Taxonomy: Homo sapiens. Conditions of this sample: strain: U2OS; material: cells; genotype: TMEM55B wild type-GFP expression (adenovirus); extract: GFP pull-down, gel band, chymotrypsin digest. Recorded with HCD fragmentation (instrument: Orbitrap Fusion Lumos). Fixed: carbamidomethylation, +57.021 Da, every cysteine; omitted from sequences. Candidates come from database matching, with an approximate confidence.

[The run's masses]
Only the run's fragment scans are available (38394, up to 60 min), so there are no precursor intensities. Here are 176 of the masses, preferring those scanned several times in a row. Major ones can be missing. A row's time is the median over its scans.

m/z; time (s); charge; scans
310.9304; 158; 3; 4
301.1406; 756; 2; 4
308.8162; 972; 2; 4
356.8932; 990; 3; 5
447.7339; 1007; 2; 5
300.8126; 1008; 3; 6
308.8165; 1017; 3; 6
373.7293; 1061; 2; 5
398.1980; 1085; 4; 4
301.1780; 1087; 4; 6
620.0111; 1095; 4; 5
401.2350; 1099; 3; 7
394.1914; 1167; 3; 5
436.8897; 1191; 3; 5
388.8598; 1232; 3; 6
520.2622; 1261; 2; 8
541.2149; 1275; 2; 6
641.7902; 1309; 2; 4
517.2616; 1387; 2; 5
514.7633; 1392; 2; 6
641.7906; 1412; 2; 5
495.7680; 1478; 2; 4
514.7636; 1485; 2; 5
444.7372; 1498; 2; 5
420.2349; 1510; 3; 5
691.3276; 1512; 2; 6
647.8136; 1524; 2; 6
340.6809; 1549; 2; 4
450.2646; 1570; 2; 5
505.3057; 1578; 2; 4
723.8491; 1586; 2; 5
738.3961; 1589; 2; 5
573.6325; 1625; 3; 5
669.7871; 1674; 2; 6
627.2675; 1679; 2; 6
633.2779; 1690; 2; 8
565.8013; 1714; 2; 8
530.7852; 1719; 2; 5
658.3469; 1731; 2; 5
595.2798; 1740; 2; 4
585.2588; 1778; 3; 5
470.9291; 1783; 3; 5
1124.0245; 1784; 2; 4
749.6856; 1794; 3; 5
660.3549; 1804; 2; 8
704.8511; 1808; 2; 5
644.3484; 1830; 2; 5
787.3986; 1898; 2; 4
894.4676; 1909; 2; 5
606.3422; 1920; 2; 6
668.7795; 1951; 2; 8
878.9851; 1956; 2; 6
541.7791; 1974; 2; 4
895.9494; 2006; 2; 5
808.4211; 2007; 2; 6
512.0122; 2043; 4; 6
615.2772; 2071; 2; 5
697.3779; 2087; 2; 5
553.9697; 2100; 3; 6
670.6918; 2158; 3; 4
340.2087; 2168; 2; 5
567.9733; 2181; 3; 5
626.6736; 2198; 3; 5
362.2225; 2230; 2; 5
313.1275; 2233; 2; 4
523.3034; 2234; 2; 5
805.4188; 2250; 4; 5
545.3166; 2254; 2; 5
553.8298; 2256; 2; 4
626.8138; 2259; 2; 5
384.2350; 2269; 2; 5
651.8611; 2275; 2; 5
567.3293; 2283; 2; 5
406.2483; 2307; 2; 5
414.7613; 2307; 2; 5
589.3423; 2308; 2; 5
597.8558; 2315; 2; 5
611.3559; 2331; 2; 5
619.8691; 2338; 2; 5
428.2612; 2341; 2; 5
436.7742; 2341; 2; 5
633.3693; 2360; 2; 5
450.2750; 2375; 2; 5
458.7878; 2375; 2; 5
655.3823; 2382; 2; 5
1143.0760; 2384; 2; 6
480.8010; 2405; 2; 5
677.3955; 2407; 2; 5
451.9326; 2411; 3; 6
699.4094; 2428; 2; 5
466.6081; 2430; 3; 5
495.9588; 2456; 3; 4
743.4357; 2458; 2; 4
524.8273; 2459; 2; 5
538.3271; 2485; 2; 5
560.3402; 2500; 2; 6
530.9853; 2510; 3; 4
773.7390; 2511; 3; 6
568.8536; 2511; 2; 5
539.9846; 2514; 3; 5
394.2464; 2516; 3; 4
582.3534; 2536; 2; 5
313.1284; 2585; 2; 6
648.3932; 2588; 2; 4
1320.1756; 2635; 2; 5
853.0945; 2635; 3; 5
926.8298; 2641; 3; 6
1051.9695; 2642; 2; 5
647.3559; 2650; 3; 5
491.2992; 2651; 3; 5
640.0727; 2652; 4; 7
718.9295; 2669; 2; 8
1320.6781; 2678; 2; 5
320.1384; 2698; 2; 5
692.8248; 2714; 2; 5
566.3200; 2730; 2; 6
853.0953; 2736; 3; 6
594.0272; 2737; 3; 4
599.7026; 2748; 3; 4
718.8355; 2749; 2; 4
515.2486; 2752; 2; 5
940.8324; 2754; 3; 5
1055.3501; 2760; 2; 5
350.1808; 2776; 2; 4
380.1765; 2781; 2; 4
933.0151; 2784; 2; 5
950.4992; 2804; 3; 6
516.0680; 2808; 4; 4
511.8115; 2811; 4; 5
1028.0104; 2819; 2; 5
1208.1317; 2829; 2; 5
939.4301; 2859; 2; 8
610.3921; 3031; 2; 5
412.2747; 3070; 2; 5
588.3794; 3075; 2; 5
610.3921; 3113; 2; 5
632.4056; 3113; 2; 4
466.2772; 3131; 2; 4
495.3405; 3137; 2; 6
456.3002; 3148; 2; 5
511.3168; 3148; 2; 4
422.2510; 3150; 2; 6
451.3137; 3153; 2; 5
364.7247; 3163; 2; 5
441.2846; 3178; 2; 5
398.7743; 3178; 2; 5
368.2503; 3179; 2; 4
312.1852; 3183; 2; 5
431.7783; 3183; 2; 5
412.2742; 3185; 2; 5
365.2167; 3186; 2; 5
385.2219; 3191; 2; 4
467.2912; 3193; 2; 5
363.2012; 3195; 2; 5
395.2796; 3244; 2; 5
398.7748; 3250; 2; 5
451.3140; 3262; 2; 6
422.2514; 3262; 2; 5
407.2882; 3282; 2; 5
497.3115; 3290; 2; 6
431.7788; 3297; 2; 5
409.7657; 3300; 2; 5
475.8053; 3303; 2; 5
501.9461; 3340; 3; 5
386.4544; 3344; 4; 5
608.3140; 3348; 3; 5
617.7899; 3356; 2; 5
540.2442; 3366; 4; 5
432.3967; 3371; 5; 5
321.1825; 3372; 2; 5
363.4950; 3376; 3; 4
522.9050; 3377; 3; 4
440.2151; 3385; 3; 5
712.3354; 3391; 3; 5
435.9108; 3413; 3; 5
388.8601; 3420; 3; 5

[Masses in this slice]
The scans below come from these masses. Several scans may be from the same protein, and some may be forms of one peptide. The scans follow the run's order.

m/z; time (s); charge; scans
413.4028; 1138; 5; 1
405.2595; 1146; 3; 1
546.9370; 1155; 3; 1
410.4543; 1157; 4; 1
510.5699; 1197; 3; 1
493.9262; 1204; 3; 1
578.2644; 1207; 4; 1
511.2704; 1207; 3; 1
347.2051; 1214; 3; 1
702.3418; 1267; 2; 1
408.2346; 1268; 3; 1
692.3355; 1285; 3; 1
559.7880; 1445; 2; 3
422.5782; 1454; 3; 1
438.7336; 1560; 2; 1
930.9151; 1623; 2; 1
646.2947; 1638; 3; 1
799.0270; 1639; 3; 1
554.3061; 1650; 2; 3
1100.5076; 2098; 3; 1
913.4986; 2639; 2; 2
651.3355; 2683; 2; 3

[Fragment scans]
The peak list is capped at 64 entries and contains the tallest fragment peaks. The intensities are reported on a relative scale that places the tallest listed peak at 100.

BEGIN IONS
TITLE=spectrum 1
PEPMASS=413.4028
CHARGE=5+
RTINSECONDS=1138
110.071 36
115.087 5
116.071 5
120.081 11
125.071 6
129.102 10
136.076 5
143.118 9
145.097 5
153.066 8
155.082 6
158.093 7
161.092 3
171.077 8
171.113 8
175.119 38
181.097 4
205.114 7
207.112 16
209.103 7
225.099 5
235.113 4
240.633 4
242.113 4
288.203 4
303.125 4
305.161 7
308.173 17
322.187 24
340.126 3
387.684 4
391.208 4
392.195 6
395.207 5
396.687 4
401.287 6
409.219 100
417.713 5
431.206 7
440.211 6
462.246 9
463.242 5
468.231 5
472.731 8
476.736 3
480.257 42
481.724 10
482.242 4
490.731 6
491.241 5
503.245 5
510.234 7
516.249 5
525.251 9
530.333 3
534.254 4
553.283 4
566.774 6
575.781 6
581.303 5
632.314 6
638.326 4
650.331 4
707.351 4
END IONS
Sequences that fit:
  QPPYSPHHSPTPSPHGSPR	0.90
Fragment annotation: 175.119 (y1), 110.071 (H immonium), 472.731 (b8++), 305.161 (b3-H2O), 158.093 (y1-NH3), 632.314 (y6-H2O), 136.076 (Y immonium), 417.713 (y8++), 468.231 (y9++), 650.331 (y6), 242.113 (int(GSP)), 553.283 (y5)
Likely also present: VAHSDKPGSTSTASFR, 4+, precursor 412.71. Ions: 171.113 (b2), 308.173 (b3), 322.187 (y2), 409.219 (y3), 480.257 (y4), 581.303 (y5), 638.326 (b6)

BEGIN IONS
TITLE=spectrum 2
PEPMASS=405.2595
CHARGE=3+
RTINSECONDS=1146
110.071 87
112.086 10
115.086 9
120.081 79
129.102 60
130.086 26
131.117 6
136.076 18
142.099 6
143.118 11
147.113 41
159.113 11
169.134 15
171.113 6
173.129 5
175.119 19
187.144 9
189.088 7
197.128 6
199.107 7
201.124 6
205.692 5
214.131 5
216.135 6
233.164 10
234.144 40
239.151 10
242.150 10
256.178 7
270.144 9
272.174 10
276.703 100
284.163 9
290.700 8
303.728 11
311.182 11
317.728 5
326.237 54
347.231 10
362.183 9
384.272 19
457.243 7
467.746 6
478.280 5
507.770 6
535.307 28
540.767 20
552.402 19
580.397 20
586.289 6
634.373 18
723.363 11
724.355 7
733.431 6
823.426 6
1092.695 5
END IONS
Sequences that fit:
  VRKPVVSTISK	0.99
Fragment annotation: 120.081 (b2-NH3++), 129.102 (y1-H2O), 147.113 (y1), 234.144 (y2), 535.307 (y5), 130.086 (y1-NH3), 580.397 (b5), 384.272 (b3), 552.402 (a5), 634.373 (y6), 347.231 (y3), 239.151 (b2-NH3), 112.086 (R-NH3 immonium), 290.700 (b5++), 256.178 (b2), 216.135 (y2-H2O), 733.431 (y7)

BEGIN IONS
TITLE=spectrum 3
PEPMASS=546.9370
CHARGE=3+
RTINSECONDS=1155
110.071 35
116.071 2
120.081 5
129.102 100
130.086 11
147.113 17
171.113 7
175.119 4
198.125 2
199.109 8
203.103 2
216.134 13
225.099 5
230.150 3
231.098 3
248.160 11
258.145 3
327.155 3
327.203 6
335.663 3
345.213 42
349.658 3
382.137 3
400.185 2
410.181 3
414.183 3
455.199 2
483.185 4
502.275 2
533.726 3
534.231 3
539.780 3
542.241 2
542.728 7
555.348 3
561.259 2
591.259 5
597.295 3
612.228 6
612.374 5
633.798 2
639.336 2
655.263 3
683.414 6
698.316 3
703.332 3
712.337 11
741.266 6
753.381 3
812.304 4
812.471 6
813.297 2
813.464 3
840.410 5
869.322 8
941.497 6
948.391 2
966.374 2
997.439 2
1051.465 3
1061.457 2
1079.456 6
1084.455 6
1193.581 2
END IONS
Sequences that fit:
  SKTEDHEEAGPLPTK	0.99
Fragment annotation: 129.102 (y1-H2O), 345.213 (y3), 110.071 (H immonium), 147.113 (y1), 216.134 (b2), 712.337 (y13++), 248.160 (y2), 130.086 (y1-NH3), 199.109 (b2-NH3), 542.728 (b10++), 1084.455 (b10), 683.414 (y7), 327.203 (y3-H2O), 941.497 (y9), 591.259 (b11++), 612.374 (y6), 483.185 (int(TEDH)), 534.231 (b10-H2O++ 13C), 597.295 (y11++), 703.332 (y13-H2O++), 539.780 (y10++), 555.348 (y5), 230.150 (y2-H2O), 349.658 (b6++), 698.316 (b6), 414.183 (b7++), 533.726 (b10-H2O++), 231.098 (int(TE)), 382.137 (int(EDH)), 203.103 (int(TE-CO)), 561.259 (b5), 198.125 (b2-H2O), 1193.581 (y11), 116.071 (y2-NH3++)
Likely also present: HSANMNFSNHNNVR, 3+, precursor 547.91. Ions: 175.119 (y1), 225.099 (b2), 410.181 (b4), 502.275 (y4), 639.336 (y5), 655.263 (b6), 840.410 (y7)

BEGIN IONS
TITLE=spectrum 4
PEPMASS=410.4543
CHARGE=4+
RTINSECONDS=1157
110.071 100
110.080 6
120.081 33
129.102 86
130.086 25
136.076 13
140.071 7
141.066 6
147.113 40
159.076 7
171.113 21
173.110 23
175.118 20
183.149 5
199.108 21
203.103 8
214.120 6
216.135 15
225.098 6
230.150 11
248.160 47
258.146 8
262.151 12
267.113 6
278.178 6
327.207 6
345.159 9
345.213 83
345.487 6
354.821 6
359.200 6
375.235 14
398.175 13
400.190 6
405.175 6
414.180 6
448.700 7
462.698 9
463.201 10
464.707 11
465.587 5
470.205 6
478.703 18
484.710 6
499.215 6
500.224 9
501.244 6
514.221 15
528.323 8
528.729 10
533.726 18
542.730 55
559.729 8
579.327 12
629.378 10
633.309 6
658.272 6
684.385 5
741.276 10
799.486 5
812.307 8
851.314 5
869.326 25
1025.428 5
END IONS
The same neutral mass as scan 3, at another charge and at about the same time. Recurring here: scan 3's b2, b7++, b10++, y1, y2 and y3.
Sequences that fit:
  SKTEDHEEAGPLPTK	0.99
Fragment annotation: 110.071 (H immonium), 129.102 (y1-H2O), 345.213 (y3), 542.730 (b10++), 248.160 (y2), 147.113 (y1), 130.086 (y1-NH3), 173.110 (y3++), 199.108 (b2-NH3), 478.703 (b8++), 533.726 (b10-H2O++), 514.221 (b9++), 216.135 (b2), 230.150 (y2-H2O), 414.180 (b7++), 327.207 (y3-H2O), 405.175 (b7-H2O++), 278.178 (y5++)

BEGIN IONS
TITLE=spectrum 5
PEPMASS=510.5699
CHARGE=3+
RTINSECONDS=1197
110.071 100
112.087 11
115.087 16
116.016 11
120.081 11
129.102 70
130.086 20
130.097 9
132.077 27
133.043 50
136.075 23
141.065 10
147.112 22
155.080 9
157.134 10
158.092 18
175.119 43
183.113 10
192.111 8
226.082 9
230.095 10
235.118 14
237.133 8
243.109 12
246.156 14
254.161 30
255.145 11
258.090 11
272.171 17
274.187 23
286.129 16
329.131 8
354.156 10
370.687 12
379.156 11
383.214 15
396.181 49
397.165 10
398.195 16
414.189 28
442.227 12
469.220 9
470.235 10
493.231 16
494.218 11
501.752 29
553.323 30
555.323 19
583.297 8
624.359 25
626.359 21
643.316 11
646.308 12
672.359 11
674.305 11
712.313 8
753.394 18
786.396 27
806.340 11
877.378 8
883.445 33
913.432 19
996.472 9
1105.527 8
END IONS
Sequences that fit:
  NQQVM[Oxidation]CEAGLHAR	0.99
Fragment annotation: 110.071 (H immonium), 133.043 (C(cam) immonium), 175.119 (y1), 553.323 (y5), 624.359 (y6), 913.432 (y8), 753.394 (y7), 158.092 (y1-NH3), 383.214 (y3), 246.156 (y2), 243.109 (b2), 112.087 (R-NH3 immonium), 470.235 (b4), 996.472 (y9-CH4SO), 226.082 (b2-NH3), 192.111 (y3++)

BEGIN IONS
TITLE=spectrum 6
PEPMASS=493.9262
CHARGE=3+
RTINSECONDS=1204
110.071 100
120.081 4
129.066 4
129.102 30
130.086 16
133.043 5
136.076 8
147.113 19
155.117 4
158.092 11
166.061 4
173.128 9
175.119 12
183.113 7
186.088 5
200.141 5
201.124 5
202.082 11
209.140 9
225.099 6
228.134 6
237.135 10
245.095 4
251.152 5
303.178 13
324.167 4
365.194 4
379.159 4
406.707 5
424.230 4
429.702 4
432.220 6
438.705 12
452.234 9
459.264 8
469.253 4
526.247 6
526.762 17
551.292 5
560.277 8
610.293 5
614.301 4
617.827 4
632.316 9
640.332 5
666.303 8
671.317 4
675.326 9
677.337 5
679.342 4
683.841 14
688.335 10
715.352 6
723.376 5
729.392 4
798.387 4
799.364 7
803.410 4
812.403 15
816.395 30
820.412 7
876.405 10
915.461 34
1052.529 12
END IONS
Sequences that fit:
  LSNLHVQQQEQR	0.99
Fragment annotation: 110.071 (H immonium), 915.461 (y7), 816.395 (y6), 526.762 (y8++), 683.841 (y11++), 303.178 (y2), 1052.529 (y8), 175.119 (y1), 158.092 (y1-NH3), 202.082 (int(SN)), 237.135 (int(HV)), 688.335 (y5), 209.140 (int(HV-CO)), 452.234 (b8-NH3++), 173.128 (a2), 675.326 (y11-NH3++), 560.277 (y4), 799.364 (y6-NH3), 183.113 (b2-H2O), 432.220 (y3), 228.134 (int(NL)), 251.152 (int(LH)), 201.124 (b2), 640.332 (y10++), 200.141 (int(NL-CO)), 365.194 (int(NLH)), 671.317 (y5-NH3), 798.387 (y6-H2O)

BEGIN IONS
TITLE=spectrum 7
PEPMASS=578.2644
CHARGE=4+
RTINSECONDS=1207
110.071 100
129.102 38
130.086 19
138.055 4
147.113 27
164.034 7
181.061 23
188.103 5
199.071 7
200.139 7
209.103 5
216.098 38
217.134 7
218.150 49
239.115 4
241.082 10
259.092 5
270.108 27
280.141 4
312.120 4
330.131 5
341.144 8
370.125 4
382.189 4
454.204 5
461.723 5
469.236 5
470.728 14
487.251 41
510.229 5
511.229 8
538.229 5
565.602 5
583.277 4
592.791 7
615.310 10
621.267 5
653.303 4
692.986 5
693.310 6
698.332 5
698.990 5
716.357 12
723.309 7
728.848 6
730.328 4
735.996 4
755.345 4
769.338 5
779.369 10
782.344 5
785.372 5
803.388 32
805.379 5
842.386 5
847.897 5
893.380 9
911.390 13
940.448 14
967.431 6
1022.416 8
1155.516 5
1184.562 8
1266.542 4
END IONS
Sequences that fit:
  SQEEAAHTSGQPFHSTGAPGDAK	0.99
Fragment annotation: 110.071 (H immonium), 218.150 (y2), 487.251 (y5), 216.098 (b2), 129.102 (y1-H2O), 803.388 (y9), 147.113 (y1), 270.108 (int(PGD)), 130.086 (y1-NH3), 470.728 (y10++), 940.448 (y10), 716.357 (y8), 779.369 (y16++), 615.310 (y7), 241.082 (int(EE-H2O)), 1184.562 (y12), 341.144 (int(APGD)), 592.791 (y12++), 200.139 (y2-H2O), 199.071 (b2-NH3), 728.848 (y15++), 469.236 (y5-H2O), 847.897 (y17++), 188.103 (a2), 565.602 (y17+++), 330.131 (int(EEA)), 209.103 (int(AH)), 698.990 (y21+++), 1155.516 (precursor++), 461.723 (y10-H2O++), 785.372 (y9-H2O), 259.092 (int(EE)), 239.115 (int(HT)), 312.120 (int(EEA-H2O)), 280.141 (int(AAH)), 382.189 (int(PFH))

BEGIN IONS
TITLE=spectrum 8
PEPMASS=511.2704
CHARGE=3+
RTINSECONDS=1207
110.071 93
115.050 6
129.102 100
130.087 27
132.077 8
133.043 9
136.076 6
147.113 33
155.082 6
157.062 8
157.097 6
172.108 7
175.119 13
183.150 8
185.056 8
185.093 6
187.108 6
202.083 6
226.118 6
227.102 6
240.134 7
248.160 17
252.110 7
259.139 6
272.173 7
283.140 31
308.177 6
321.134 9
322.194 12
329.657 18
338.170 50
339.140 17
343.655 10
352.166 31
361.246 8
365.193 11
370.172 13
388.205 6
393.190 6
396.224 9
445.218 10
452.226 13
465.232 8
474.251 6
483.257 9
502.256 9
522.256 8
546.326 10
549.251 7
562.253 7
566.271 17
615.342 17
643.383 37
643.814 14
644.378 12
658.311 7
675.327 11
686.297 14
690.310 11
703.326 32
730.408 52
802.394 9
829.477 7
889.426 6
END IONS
Sequences that fit:
  SNHLNHVSPGQLTK	0.99
Fragment annotation: 129.102 (y1-H2O), 110.071 (H immonium), 730.408 (y7), 643.383 (y6), 147.113 (y1), 703.326 (b6), 352.166 (b6++), 283.140 (int(PGQ)), 130.087 (y1-NH3), 248.160 (y2), 566.271 (b5), 339.140 (b3), 686.297 (b6-NH3), 370.172 (int(SPGQ)), 452.226 (b4), 322.194 (y6++), 365.193 (int(NHL)), 546.326 (y5), 445.218 (b8++), 343.655 (b6-NH3++), 802.394 (b7), 321.134 (b3-H2O), 396.224 (int(PGQL)), 185.056 (b2-NH3), 522.256 (b10++), 361.246 (y3), 829.477 (y8), 252.110 (int(NH)), 889.426 (b8), 202.083 (b2), 157.097 (int(SP-CO)), 155.082 (int(PG)), 187.108 (int(VS)), 185.093 (int(SP)), 393.190 (b7-NH3++)

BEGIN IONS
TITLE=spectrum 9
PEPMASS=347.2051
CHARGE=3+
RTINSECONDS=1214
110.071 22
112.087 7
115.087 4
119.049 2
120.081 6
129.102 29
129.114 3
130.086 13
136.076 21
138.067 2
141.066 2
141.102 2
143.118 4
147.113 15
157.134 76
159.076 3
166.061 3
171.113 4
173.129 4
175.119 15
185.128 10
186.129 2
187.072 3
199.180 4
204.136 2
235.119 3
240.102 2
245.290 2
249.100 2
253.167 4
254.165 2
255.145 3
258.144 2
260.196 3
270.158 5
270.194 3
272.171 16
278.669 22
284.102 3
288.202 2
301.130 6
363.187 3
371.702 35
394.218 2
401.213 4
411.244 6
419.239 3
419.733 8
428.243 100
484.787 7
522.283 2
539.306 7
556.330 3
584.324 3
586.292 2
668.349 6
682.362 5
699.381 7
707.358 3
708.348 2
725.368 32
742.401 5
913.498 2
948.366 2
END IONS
Sequences that fit:
  AILGEQRPR	0.99
Fragment annotation: 428.243 (y7++), 157.134 (a2), 371.702 (y6++), 725.368 (y6-NH3), 278.669 (y4++), 272.171 (y2), 175.119 (y1), 185.128 (b2), 419.733 (y7-NH3++), 484.787 (y8++), 539.306 (y4-NH3), 112.087 (R-NH3 immonium), 411.244 (y3-NH3), 668.349 (y5-NH3), 270.158 (y4-NH3++), 742.401 (y6), 143.118 (int(LG-CO)), 171.113 (int(LG)), 255.145 (y2-NH3), 363.187 (y6-NH3++), 187.072 (int(GE)), 556.330 (y4), 419.239 (y7-H2O++), 159.076 (int(GE-CO)), 129.114 (R immonium)

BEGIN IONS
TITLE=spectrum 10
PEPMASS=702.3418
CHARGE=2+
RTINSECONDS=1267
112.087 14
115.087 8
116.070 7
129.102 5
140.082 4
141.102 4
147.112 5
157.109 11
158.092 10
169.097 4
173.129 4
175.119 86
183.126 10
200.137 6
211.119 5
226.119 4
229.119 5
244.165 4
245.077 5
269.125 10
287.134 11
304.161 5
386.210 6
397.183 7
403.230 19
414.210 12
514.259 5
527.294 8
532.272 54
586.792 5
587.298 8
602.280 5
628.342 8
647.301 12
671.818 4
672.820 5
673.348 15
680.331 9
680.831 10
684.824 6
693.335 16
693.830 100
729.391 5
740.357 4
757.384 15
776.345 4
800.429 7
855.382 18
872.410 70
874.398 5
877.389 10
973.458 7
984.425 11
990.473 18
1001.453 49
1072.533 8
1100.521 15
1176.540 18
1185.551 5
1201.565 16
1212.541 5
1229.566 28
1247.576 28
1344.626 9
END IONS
Sequences that fit:
  RAGELTEDEVER	0.99
Fragment annotation: 693.830 (precursor-NH3++), 175.119 (y1), 872.410 (b8), 532.272 (y4), 1001.453 (b9), 1247.576 (y11), 1229.566 (b11), 403.230 (y3), 1176.540 (y10), 855.382 (b8-NH3), 990.473 (y8), 1201.565 (a11), 693.335 (precursor-H2O++), 757.384 (b7), 1100.521 (b10), 112.087 (R-NH3 immonium), 414.210 (b4), 647.301 (y5), 157.109 (y1-H2O), 287.134 (y2-NH3), 984.425 (b9-NH3), 158.092 (y1-NH3), 877.389 (y7), 628.342 (b6), 1072.533 (a10), 527.294 (b5), 973.458 (a9), 397.183 (b4-NH3), 245.077 (int(ED)), 229.119 (int(EV)), 514.259 (y4-H2O), 729.391 (a7), 304.161 (y2), 211.119 (b2-NH3), 1212.541 (b11-NH3), 776.345 (y6), 740.357 (b7-NH3)

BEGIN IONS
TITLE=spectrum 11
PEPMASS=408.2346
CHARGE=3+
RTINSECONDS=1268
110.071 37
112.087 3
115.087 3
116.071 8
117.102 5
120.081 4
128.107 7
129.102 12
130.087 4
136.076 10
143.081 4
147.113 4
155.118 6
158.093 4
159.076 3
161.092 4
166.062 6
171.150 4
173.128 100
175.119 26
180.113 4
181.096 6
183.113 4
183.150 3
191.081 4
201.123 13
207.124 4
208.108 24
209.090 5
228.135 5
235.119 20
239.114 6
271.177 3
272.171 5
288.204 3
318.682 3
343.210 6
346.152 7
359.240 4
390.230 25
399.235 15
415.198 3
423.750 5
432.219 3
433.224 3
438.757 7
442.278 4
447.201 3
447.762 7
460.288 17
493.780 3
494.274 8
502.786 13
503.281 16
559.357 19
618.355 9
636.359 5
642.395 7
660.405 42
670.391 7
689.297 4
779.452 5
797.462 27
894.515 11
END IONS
Sequences that fit:
  TVQPHTVTALR	0.99
Fragment annotation: 173.128 (a2), 660.405 (y6), 110.071 (H immonium), 797.462 (y7), 175.119 (y1), 390.230 (y7-H2O++), 235.119 (int(PH)), 559.357 (y5), 460.288 (y4), 503.281 (y9-NH3++), 399.235 (y7++), 201.123 (b2), 502.786 (y9-H2O++), 894.515 (y8), 438.757 (y8-H2O++), 642.395 (y6-H2O), 447.762 (y8++), 239.114 (int(HT)), 779.452 (y7-H2O), 228.135 (int(VQ)), 359.240 (y3), 158.093 (y1-NH3), 207.124 (int(PH-CO)), 442.278 (y4-H2O), 183.113 (b2-H2O), 271.177 (y2-NH3), 288.204 (y2), 112.087 (R-NH3 immonium)

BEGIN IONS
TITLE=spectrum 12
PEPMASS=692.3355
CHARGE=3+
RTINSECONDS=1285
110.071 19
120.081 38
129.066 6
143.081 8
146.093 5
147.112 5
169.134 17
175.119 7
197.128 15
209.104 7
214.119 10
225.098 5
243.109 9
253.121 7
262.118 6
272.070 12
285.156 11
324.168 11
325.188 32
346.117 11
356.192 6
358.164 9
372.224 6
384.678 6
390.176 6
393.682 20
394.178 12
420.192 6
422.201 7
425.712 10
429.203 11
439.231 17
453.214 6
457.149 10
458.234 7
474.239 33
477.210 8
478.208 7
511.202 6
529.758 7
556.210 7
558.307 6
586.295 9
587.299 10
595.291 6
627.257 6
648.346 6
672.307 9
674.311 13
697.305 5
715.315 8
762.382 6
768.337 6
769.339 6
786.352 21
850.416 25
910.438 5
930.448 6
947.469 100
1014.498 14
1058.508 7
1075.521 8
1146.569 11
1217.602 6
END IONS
Sequences that fit: no peptide assigned

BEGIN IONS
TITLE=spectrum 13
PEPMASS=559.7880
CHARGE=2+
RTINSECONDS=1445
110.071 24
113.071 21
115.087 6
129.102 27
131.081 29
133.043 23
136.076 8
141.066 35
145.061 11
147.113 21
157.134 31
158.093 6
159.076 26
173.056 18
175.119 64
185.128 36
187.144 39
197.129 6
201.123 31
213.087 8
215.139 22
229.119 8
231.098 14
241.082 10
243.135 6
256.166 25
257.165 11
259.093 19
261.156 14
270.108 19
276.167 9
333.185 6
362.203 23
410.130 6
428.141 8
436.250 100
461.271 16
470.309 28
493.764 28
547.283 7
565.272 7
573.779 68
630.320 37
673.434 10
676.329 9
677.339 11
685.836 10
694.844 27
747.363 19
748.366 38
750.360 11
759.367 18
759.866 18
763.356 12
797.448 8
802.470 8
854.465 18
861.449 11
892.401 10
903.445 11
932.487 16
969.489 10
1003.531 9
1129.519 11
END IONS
Sequences that fit:
  LEIDTSAQNK	0.90
Fragment annotation: 630.320 (y6-H2O), 129.102 (y1-H2O), 215.139 (a2), 147.113 (y1), 261.156 (y2), 763.356 (y7), 547.283 (y5), 243.135 (b2)

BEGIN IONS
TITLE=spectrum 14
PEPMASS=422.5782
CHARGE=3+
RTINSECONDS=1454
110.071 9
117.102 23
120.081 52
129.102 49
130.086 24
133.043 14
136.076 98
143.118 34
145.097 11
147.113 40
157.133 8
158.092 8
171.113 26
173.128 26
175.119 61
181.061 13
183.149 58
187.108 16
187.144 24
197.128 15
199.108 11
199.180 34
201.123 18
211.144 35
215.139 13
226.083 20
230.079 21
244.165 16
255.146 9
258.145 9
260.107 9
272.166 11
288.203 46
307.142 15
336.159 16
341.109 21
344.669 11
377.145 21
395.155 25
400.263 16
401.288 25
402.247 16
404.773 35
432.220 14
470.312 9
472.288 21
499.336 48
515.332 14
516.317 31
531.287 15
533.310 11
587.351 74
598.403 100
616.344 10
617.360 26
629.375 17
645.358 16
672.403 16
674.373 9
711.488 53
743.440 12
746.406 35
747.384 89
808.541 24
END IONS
Sequences that fit:
  ENDVPLVVRPK	0.99
Fragment annotation: 598.403 (y5), 711.488 (y6), 129.102 (y1-H2O), 499.336 (y4), 147.113 (y1), 404.773 (y7++), 808.541 (y7), 130.086 (y1-NH3), 341.109 (b3-H2O), 226.083 (b2-H2O), 400.263 (y3), 244.165 (y2)

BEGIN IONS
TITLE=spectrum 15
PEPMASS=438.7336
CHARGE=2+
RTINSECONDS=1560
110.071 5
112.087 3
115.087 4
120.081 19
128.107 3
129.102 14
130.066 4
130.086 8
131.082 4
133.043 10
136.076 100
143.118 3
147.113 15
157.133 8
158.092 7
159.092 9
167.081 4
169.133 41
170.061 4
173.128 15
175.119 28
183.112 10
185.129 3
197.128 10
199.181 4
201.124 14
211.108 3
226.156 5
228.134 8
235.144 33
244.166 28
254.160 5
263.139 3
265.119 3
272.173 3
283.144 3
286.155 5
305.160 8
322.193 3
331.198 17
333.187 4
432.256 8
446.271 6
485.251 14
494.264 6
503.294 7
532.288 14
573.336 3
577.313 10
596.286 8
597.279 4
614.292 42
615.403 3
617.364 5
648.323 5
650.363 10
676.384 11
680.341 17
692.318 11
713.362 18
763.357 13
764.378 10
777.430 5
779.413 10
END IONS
Sequences that fit:
  PVWYSPK	0.90
Fragment annotation: 136.076 (Y immonium), 169.133 (a2), 244.166 (y2), 680.341 (y5), 331.198 (y3), 147.113 (y1), 129.102 (y1-H2O), 197.128 (b2), 779.413 (y6), 159.092 (W immonium), 130.086 (y1-NH3), 494.264 (y4), 226.156 (y2-H2O)
Likely also present: LNFAVASR, 2+, precursor 439.25. Ions: 175.119 (y1), 228.134 (b2), 333.187 (y3), 432.256 (y4), 503.294 (y5), 650.363 (y6)

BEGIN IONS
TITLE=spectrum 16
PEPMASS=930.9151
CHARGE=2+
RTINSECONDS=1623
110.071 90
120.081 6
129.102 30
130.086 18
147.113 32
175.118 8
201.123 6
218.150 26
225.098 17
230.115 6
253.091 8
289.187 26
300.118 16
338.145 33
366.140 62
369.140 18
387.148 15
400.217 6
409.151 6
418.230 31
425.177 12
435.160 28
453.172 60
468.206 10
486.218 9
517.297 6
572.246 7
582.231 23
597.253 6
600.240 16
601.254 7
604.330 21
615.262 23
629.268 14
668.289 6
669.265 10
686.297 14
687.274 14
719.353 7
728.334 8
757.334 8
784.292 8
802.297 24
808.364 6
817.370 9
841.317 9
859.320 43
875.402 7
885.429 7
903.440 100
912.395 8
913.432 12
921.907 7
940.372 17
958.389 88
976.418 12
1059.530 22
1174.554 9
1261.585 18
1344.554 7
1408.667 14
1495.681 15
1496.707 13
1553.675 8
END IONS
Sequences that fit:
  [Acetyl]-ADHSFSDGVPSDSVEAAK	0.99
Fragment annotation: 903.440 (y9), 110.071 (H immonium), 958.389 (b9), 366.140 (b3), 453.172 (b4), 859.320 (b8), 338.145 (a3), 147.113 (y1), 418.230 (y4), 129.102 (y1-H2O), 435.160 (b4-H2O), 218.150 (y2), 289.187 (y3), 802.297 (b7), 615.262 (int(PSDSVE)), 582.231 (b5-H2O), 1059.530 (y11), 604.330 (y6), 130.086 (y1-NH3), 1261.585 (y13), 940.372 (b9-H2O), 225.098 (int(HS)), 600.240 (b5), 300.118 (int(PSD)), 387.148 (int(PSDS)), 1495.681 (y15), 687.274 (b6), 1408.667 (y14), 425.177 (a4), 669.265 (b6-H2O), 841.317 (b8-H2O), 486.218 (int(PSDSV)), 1174.554 (y12), 784.292 (b7-H2O), 253.091 (int(DH)), 921.907 (precursor-H2O++), 885.429 (y9-H2O), 719.353 (y7), 572.246 (a5), 120.081 (F immonium), 400.217 (y4-H2O), 808.364 (y16-NH3++), 517.297 (y5), 201.123 (y2-NH3)

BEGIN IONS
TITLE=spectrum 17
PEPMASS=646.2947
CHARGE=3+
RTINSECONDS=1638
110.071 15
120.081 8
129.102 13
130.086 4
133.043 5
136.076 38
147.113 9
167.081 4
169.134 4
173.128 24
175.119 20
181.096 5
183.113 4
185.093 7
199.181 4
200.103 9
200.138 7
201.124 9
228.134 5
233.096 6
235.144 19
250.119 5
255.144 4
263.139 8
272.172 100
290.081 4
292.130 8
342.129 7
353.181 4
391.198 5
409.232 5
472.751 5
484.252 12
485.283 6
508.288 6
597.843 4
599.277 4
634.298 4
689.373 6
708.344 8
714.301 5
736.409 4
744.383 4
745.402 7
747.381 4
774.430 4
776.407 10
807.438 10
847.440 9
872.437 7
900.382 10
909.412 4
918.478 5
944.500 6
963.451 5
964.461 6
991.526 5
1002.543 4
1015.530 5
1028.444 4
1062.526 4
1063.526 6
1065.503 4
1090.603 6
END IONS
Sequences that fit:
  EMPEDLALESNPSDHPR	0.90
Fragment annotation: 272.172 (y2), 175.119 (y1), 110.071 (H immonium), 708.344 (y6), 342.129 (int(PED)), 233.096 (a2), 409.232 (y3), 255.144 (y2-NH3), 909.412 (y8)
Likely also present: VYQWDDPDPR, 2+, precursor 645.79. Ions: 263.139 (b2), 391.198 (b3), 484.252 (y4), 599.277 (y5), 714.301 (y6), 900.382 (y7), 1028.444 (y8)

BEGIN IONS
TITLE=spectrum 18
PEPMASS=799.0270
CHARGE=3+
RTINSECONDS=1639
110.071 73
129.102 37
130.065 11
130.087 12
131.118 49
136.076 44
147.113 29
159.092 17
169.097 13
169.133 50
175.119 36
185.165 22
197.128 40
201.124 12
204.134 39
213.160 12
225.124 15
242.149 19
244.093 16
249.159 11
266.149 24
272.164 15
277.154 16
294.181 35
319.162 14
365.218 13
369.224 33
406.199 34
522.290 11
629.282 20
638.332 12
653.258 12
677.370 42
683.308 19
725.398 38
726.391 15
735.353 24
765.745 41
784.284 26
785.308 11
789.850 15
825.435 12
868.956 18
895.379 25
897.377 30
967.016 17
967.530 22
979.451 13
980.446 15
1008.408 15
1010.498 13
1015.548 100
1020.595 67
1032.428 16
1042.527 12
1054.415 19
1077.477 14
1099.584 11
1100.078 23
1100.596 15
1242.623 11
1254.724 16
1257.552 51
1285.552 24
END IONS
Sequences that fit:
  LQN[Deamidated]GDLDHMIPQHCSSELDGK	0.80
Fragment annotation: 110.071 (H immonium), 1257.552 (y11), 204.134 (y2), 129.102 (y1-H2O), 147.113 (y1), 895.379 (y8), 735.353 (y7), 629.282 (y11++), 242.149 (b2), 1032.428 (y9), 225.124 (b2-NH3), 1008.408 (b9-NH3), 1077.477 (y19++), 319.162 (y3), 130.087 (y1-NH3)

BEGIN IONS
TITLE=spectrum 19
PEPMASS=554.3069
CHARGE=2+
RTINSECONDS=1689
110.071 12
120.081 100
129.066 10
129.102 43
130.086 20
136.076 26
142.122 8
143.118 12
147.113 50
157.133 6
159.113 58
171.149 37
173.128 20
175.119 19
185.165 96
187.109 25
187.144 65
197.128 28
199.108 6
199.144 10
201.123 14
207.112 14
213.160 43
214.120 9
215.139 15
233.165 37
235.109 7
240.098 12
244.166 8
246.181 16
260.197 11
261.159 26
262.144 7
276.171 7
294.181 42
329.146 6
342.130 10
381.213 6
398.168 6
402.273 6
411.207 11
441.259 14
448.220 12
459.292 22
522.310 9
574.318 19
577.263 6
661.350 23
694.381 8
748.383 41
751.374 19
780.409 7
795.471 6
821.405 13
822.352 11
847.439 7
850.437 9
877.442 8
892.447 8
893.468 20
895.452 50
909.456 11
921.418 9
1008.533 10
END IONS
Sequences that fit:
  VLFSSN[Deamidated]GGVVK	0.99
Fragment annotation: 120.081 (F immonium), 185.165 (a2), 147.113 (y1), 895.452 (y9), 129.102 (y1-H2O), 213.160 (b2), 748.383 (y8), 661.350 (y7), 459.292 (y5), 130.086 (y1-NH3), 574.318 (y6), 246.181 (y2), 1008.533 (y10), 214.120 (int(GGV)), 877.442 (y9-H2O), 402.273 (y4), 329.146 (int(N[Deamidated]GGV))

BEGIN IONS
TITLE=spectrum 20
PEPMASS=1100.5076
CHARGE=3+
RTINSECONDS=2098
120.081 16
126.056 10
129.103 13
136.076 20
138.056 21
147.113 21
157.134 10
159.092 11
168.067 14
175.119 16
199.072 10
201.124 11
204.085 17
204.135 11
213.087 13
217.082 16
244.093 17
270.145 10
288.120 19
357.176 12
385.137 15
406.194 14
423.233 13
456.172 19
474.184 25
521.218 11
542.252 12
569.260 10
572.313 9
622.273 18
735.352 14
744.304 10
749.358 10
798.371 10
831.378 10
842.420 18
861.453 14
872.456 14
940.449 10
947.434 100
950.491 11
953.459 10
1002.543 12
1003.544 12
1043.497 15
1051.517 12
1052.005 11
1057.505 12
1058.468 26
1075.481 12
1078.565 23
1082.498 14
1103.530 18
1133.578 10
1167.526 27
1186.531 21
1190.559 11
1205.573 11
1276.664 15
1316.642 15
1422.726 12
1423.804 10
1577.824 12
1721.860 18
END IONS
Sequences that fit:
  DASEALPTDQLENNELNELQQPDLTDSDGK	0.90
Fragment annotation: 947.434 (y9), 1058.468 (y10-NH3), 474.184 (b5), 1186.531 (y11-NH3), 147.113 (y1), 456.172 (b5-H2O), 288.120 (int(ASE)), 622.273 (y6), 1316.642 (y12), 385.137 (b4-H2O), 735.352 (y7), 406.194 (y4), 129.103 (y1-H2O), 357.176 (int(DQL)), 204.135 (y2), 521.218 (y5), 569.260 (b6-H2O)

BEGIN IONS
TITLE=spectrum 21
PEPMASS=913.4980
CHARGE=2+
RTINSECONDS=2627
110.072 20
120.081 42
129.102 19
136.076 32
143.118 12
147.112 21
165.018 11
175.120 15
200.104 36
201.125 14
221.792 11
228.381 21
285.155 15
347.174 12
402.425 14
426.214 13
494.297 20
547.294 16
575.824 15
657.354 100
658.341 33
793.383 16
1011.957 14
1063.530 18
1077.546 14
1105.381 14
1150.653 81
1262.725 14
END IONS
Sequences that fit: unassigned

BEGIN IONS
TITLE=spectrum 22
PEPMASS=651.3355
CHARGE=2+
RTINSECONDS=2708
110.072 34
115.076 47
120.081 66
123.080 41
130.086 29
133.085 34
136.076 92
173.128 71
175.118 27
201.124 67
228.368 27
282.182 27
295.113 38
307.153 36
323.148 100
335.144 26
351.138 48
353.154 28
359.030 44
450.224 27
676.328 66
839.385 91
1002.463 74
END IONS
Sequences that fit: unknown

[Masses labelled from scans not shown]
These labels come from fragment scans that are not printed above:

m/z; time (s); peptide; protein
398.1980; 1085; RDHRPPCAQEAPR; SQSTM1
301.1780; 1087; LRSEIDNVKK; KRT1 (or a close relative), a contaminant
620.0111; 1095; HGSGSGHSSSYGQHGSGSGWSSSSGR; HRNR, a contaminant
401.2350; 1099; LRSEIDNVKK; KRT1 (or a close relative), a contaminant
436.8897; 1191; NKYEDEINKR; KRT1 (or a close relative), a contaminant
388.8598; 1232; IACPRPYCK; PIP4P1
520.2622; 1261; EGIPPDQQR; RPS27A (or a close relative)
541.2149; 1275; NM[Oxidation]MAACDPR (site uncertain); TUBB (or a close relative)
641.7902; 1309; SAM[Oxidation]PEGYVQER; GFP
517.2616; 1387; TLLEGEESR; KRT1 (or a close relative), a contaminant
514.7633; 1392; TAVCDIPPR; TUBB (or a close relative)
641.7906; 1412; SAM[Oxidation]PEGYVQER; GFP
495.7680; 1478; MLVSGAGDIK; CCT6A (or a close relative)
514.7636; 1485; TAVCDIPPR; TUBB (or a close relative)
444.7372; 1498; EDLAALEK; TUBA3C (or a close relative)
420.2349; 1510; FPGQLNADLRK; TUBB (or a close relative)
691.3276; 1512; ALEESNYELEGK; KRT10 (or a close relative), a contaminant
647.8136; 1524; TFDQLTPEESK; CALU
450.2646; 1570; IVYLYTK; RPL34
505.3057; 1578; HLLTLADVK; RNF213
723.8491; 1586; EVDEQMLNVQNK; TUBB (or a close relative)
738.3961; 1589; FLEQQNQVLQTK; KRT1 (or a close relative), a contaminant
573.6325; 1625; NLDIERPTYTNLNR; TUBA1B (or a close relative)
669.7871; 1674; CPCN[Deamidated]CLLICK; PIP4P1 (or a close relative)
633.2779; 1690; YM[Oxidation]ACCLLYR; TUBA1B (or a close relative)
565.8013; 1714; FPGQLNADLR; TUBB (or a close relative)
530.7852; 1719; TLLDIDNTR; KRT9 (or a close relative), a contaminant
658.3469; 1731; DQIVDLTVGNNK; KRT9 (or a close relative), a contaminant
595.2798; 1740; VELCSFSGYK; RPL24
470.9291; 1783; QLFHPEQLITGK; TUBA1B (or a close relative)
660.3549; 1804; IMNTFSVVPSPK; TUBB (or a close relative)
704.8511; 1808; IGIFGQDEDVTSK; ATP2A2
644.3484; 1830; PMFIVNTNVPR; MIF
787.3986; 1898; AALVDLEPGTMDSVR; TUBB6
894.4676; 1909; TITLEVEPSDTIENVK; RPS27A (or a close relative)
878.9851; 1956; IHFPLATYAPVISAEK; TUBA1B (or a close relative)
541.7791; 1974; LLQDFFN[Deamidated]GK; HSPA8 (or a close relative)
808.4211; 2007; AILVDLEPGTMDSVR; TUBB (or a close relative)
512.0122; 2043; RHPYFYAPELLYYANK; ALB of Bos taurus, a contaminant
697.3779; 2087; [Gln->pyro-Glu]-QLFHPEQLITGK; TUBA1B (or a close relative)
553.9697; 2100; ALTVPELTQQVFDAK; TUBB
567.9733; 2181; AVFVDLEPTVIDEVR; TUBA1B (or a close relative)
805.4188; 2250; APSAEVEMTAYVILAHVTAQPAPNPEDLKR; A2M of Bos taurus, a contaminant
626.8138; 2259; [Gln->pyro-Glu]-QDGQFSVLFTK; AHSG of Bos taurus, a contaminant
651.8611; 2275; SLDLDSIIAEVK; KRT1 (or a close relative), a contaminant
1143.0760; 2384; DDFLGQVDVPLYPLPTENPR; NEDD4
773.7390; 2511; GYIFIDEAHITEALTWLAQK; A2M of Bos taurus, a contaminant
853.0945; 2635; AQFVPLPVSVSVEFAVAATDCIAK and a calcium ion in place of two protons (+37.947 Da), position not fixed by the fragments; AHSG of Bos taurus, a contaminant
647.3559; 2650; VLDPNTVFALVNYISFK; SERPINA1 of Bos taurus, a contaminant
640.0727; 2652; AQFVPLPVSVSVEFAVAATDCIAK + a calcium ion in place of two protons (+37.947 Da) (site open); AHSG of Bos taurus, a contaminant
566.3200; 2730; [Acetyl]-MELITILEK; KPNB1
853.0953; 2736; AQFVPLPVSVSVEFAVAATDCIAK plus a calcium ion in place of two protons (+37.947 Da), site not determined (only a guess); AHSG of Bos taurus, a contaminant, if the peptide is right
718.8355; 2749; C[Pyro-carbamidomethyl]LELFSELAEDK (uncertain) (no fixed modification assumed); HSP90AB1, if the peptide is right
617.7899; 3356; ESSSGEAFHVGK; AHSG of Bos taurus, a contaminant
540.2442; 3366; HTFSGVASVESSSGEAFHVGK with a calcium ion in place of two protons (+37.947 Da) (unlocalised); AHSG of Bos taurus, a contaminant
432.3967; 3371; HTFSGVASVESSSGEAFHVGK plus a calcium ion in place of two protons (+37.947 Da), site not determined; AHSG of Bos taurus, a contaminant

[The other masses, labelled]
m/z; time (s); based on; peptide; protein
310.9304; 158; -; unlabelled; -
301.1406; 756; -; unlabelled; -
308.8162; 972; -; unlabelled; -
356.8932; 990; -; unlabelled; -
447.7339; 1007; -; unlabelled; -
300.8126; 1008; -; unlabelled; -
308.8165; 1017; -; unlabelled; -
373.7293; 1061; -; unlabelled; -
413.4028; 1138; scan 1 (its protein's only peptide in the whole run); QPPYSPHHSPTPSPHGSPR; NFATC1 (rests on one peptide)
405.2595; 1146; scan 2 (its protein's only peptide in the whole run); VRKPVVSTISK; SLC7A11 (rests on one peptide)
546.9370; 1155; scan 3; SKTEDHEEAGPLPTK; TMEM59
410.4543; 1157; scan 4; SKTEDHEEAGPLPTK; TMEM59
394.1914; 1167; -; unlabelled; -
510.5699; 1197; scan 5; NQQVM[Oxidation]CEAGLHAR; WDFY3
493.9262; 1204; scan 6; LSNLHVQQQEQR; ARHGEF40
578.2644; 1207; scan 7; SQEEAAHTSGQPFHSTGAPGDAK; KIAA1217
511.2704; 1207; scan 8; SNHLNHVSPGQLTK; CCNYL1
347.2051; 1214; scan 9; AILGEQRPR; TCF25
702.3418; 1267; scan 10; RAGELTEDEVER; RPS18
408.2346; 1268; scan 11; TVQPHTVTALR; CNST
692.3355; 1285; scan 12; unlabelled; -
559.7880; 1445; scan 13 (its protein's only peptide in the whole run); LEIDTSAQNK; BMP10 (rests on one peptide)
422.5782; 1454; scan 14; ENDVPLVVRPK; GPRASP2 (or a close relative)
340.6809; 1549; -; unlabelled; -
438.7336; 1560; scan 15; PVWYSPK; EPRS1
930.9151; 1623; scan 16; [Acetyl]-ADHSFSDGVPSDSVEAAK; NAP1L4
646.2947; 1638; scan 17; EMPEDLALESNPSDHPR; CCNYL1
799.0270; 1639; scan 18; LQN[Deamidated]GDLDHMIPQHCSSELDGK (uncertain); SLC39A14, if the peptide is right
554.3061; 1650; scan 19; VLFSSN[Deamidated]GGVVK; PTBP1
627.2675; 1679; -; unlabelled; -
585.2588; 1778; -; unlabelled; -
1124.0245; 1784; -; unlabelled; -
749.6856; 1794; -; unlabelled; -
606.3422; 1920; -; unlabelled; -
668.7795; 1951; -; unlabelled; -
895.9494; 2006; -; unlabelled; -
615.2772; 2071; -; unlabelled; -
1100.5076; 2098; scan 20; DASEALPTDQLENNELNELQQPDLTDSDGK; CNST
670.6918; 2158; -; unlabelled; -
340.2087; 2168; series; probably an ethoxylated polymer, in a series with steps of C2H4O; -
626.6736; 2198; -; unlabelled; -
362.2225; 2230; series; probably an ethoxylated polymer, in a series with steps of C2H4O; -
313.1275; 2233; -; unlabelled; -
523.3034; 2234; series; probably an ethoxylated polymer, in a series with steps of C2H4O; -
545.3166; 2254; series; probably an ethoxylated polymer, in a series with steps of C2H4O; -
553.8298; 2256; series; probably an ethoxylated polymer, in a series with steps of C2H4O; -
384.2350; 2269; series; probably an ethoxylated polymer, in a series with steps of C2H4O; -
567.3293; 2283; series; probably an ethoxylated polymer, in a series with steps of C2H4O; -
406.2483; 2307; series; probably an ethoxylated polymer, in a series with steps of C2H4O; -
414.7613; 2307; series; probably an ethoxylated polymer, in a series with steps of C2H4O; -
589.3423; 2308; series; probably an ethoxylated polymer, in a series with steps of C2H4O; -
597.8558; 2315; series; probably an ethoxylated polymer, in a series with steps of C2H4O; -
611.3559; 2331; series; probably an ethoxylated polymer, in a series with steps of C2H4O; -
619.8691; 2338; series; probably an ethoxylated polymer, in a series with steps of C2H4O; -
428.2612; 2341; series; probably an ethoxylated polymer, in a series with steps of C2H4O; -
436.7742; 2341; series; probably an ethoxylated polymer, in a series with steps of C2H4O; -
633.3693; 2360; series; probably an ethoxylated polymer, in a series with steps of C2H4O; -
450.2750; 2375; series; probably an ethoxylated polymer, in a series with steps of C2H4O; -
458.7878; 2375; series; probably an ethoxylated polymer, in a series with steps of C2H4O; -
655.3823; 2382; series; probably an ethoxylated polymer, in a series with steps of C2H4O; -
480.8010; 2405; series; probably an ethoxylated polymer, in a series with steps of C2H4O; -
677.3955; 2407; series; probably an ethoxylated polymer, in a series with steps of C2H4O; -
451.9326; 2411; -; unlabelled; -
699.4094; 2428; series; probably an ethoxylated polymer, in a series with steps of C2H4O; -
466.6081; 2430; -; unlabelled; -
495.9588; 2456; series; probably an ethoxylated polymer, in a series with steps of C2H4O; -
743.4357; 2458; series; probably an ethoxylated polymer, in a series with steps of C2H4O; -
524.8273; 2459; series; probably an ethoxylated polymer, in a series with steps of C2H4O; -
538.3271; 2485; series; probably an ethoxylated polymer, in a series with steps of C2H4O; -
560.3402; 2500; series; probably an ethoxylated polymer, in a series with steps of C2H4O; -
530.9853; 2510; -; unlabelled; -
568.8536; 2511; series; probably an ethoxylated polymer, in a series with steps of C2H4O; -
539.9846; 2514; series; probably an ethoxylated polymer, in a series with steps of C2H4O; -
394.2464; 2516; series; probably an ethoxylated polymer, in a series with steps of C2H4O; -
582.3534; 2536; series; probably an ethoxylated polymer, in a series with steps of C2H4O; -
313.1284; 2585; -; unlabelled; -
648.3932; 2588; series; probably an ethoxylated polymer, in a series with steps of C2H4O; -
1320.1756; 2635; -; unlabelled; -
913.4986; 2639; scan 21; unlabelled; -
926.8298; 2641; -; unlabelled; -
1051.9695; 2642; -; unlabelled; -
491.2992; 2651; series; probably an ethoxylated polymer, in a series with steps of C2H4O; -
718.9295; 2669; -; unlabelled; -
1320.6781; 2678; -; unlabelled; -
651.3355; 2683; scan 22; unlabelled; -
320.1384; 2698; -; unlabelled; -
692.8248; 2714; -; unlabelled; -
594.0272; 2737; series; probably an ethoxylated polymer, in a series with steps of C2H4O; -
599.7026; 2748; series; probably an ethoxylated polymer, in a series with steps of C2H4O; -
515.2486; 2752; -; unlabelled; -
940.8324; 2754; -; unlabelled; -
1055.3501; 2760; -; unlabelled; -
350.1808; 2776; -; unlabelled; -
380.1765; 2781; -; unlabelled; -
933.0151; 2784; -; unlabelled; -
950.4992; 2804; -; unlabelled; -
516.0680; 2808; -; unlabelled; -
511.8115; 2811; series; probably an ethoxylated polymer, in a series with steps of C2H4O; -
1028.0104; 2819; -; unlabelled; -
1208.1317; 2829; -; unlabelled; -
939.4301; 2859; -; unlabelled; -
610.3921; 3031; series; probably an ethoxylated polymer, in a series with steps of C2H4O; -
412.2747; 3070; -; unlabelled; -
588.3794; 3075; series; probably an ethoxylated polymer, in a series with steps of C2H4O; -
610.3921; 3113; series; probably an ethoxylated polymer, in a series with steps of C2H4O; -
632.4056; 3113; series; probably an ethoxylated polymer, in a series with steps of C2H4O; -
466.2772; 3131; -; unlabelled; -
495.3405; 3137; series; probably an ethoxylated polymer, in a series with steps of C2H4O; -
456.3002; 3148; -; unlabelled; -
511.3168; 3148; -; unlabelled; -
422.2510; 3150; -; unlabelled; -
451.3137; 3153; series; probably an ethoxylated polymer, in a series with steps of C2H4O; -
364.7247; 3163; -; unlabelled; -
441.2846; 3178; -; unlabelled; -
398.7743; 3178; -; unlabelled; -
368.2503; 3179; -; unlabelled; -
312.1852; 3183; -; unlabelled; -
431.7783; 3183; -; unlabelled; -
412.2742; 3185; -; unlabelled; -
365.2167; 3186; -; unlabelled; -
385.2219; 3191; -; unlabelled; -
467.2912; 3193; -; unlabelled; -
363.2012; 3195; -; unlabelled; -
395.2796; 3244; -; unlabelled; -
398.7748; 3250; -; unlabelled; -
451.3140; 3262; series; probably an ethoxylated polymer, in a series with steps of C2H4O; -
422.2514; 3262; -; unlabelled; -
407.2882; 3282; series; probably an ethoxylated polymer, in a series with steps of C2H4O; -
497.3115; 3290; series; probably an ethoxylated polymer, in a series with steps of C2H4O; -
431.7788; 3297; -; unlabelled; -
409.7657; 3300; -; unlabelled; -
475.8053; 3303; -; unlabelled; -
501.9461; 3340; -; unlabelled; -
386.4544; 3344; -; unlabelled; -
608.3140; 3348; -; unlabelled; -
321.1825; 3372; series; probably an ethoxylated polymer, in a series with steps of C2H4O; -
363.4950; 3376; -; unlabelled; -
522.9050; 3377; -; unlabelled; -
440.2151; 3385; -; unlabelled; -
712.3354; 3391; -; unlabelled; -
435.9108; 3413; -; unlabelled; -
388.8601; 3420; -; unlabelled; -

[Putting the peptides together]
- Scans 8 and 17: 2 peptides of Cyclin-Y-like protein 1 (CCNYL1, Q8N7R7). These scans cover residues 70-86 and 105-118 of its 359 residues.
- Scans 11 and 20: 2 peptides of Consortin (CNST, Q6PJW8). These scans cover residues 240-250 and 466-495 of its 725 residues.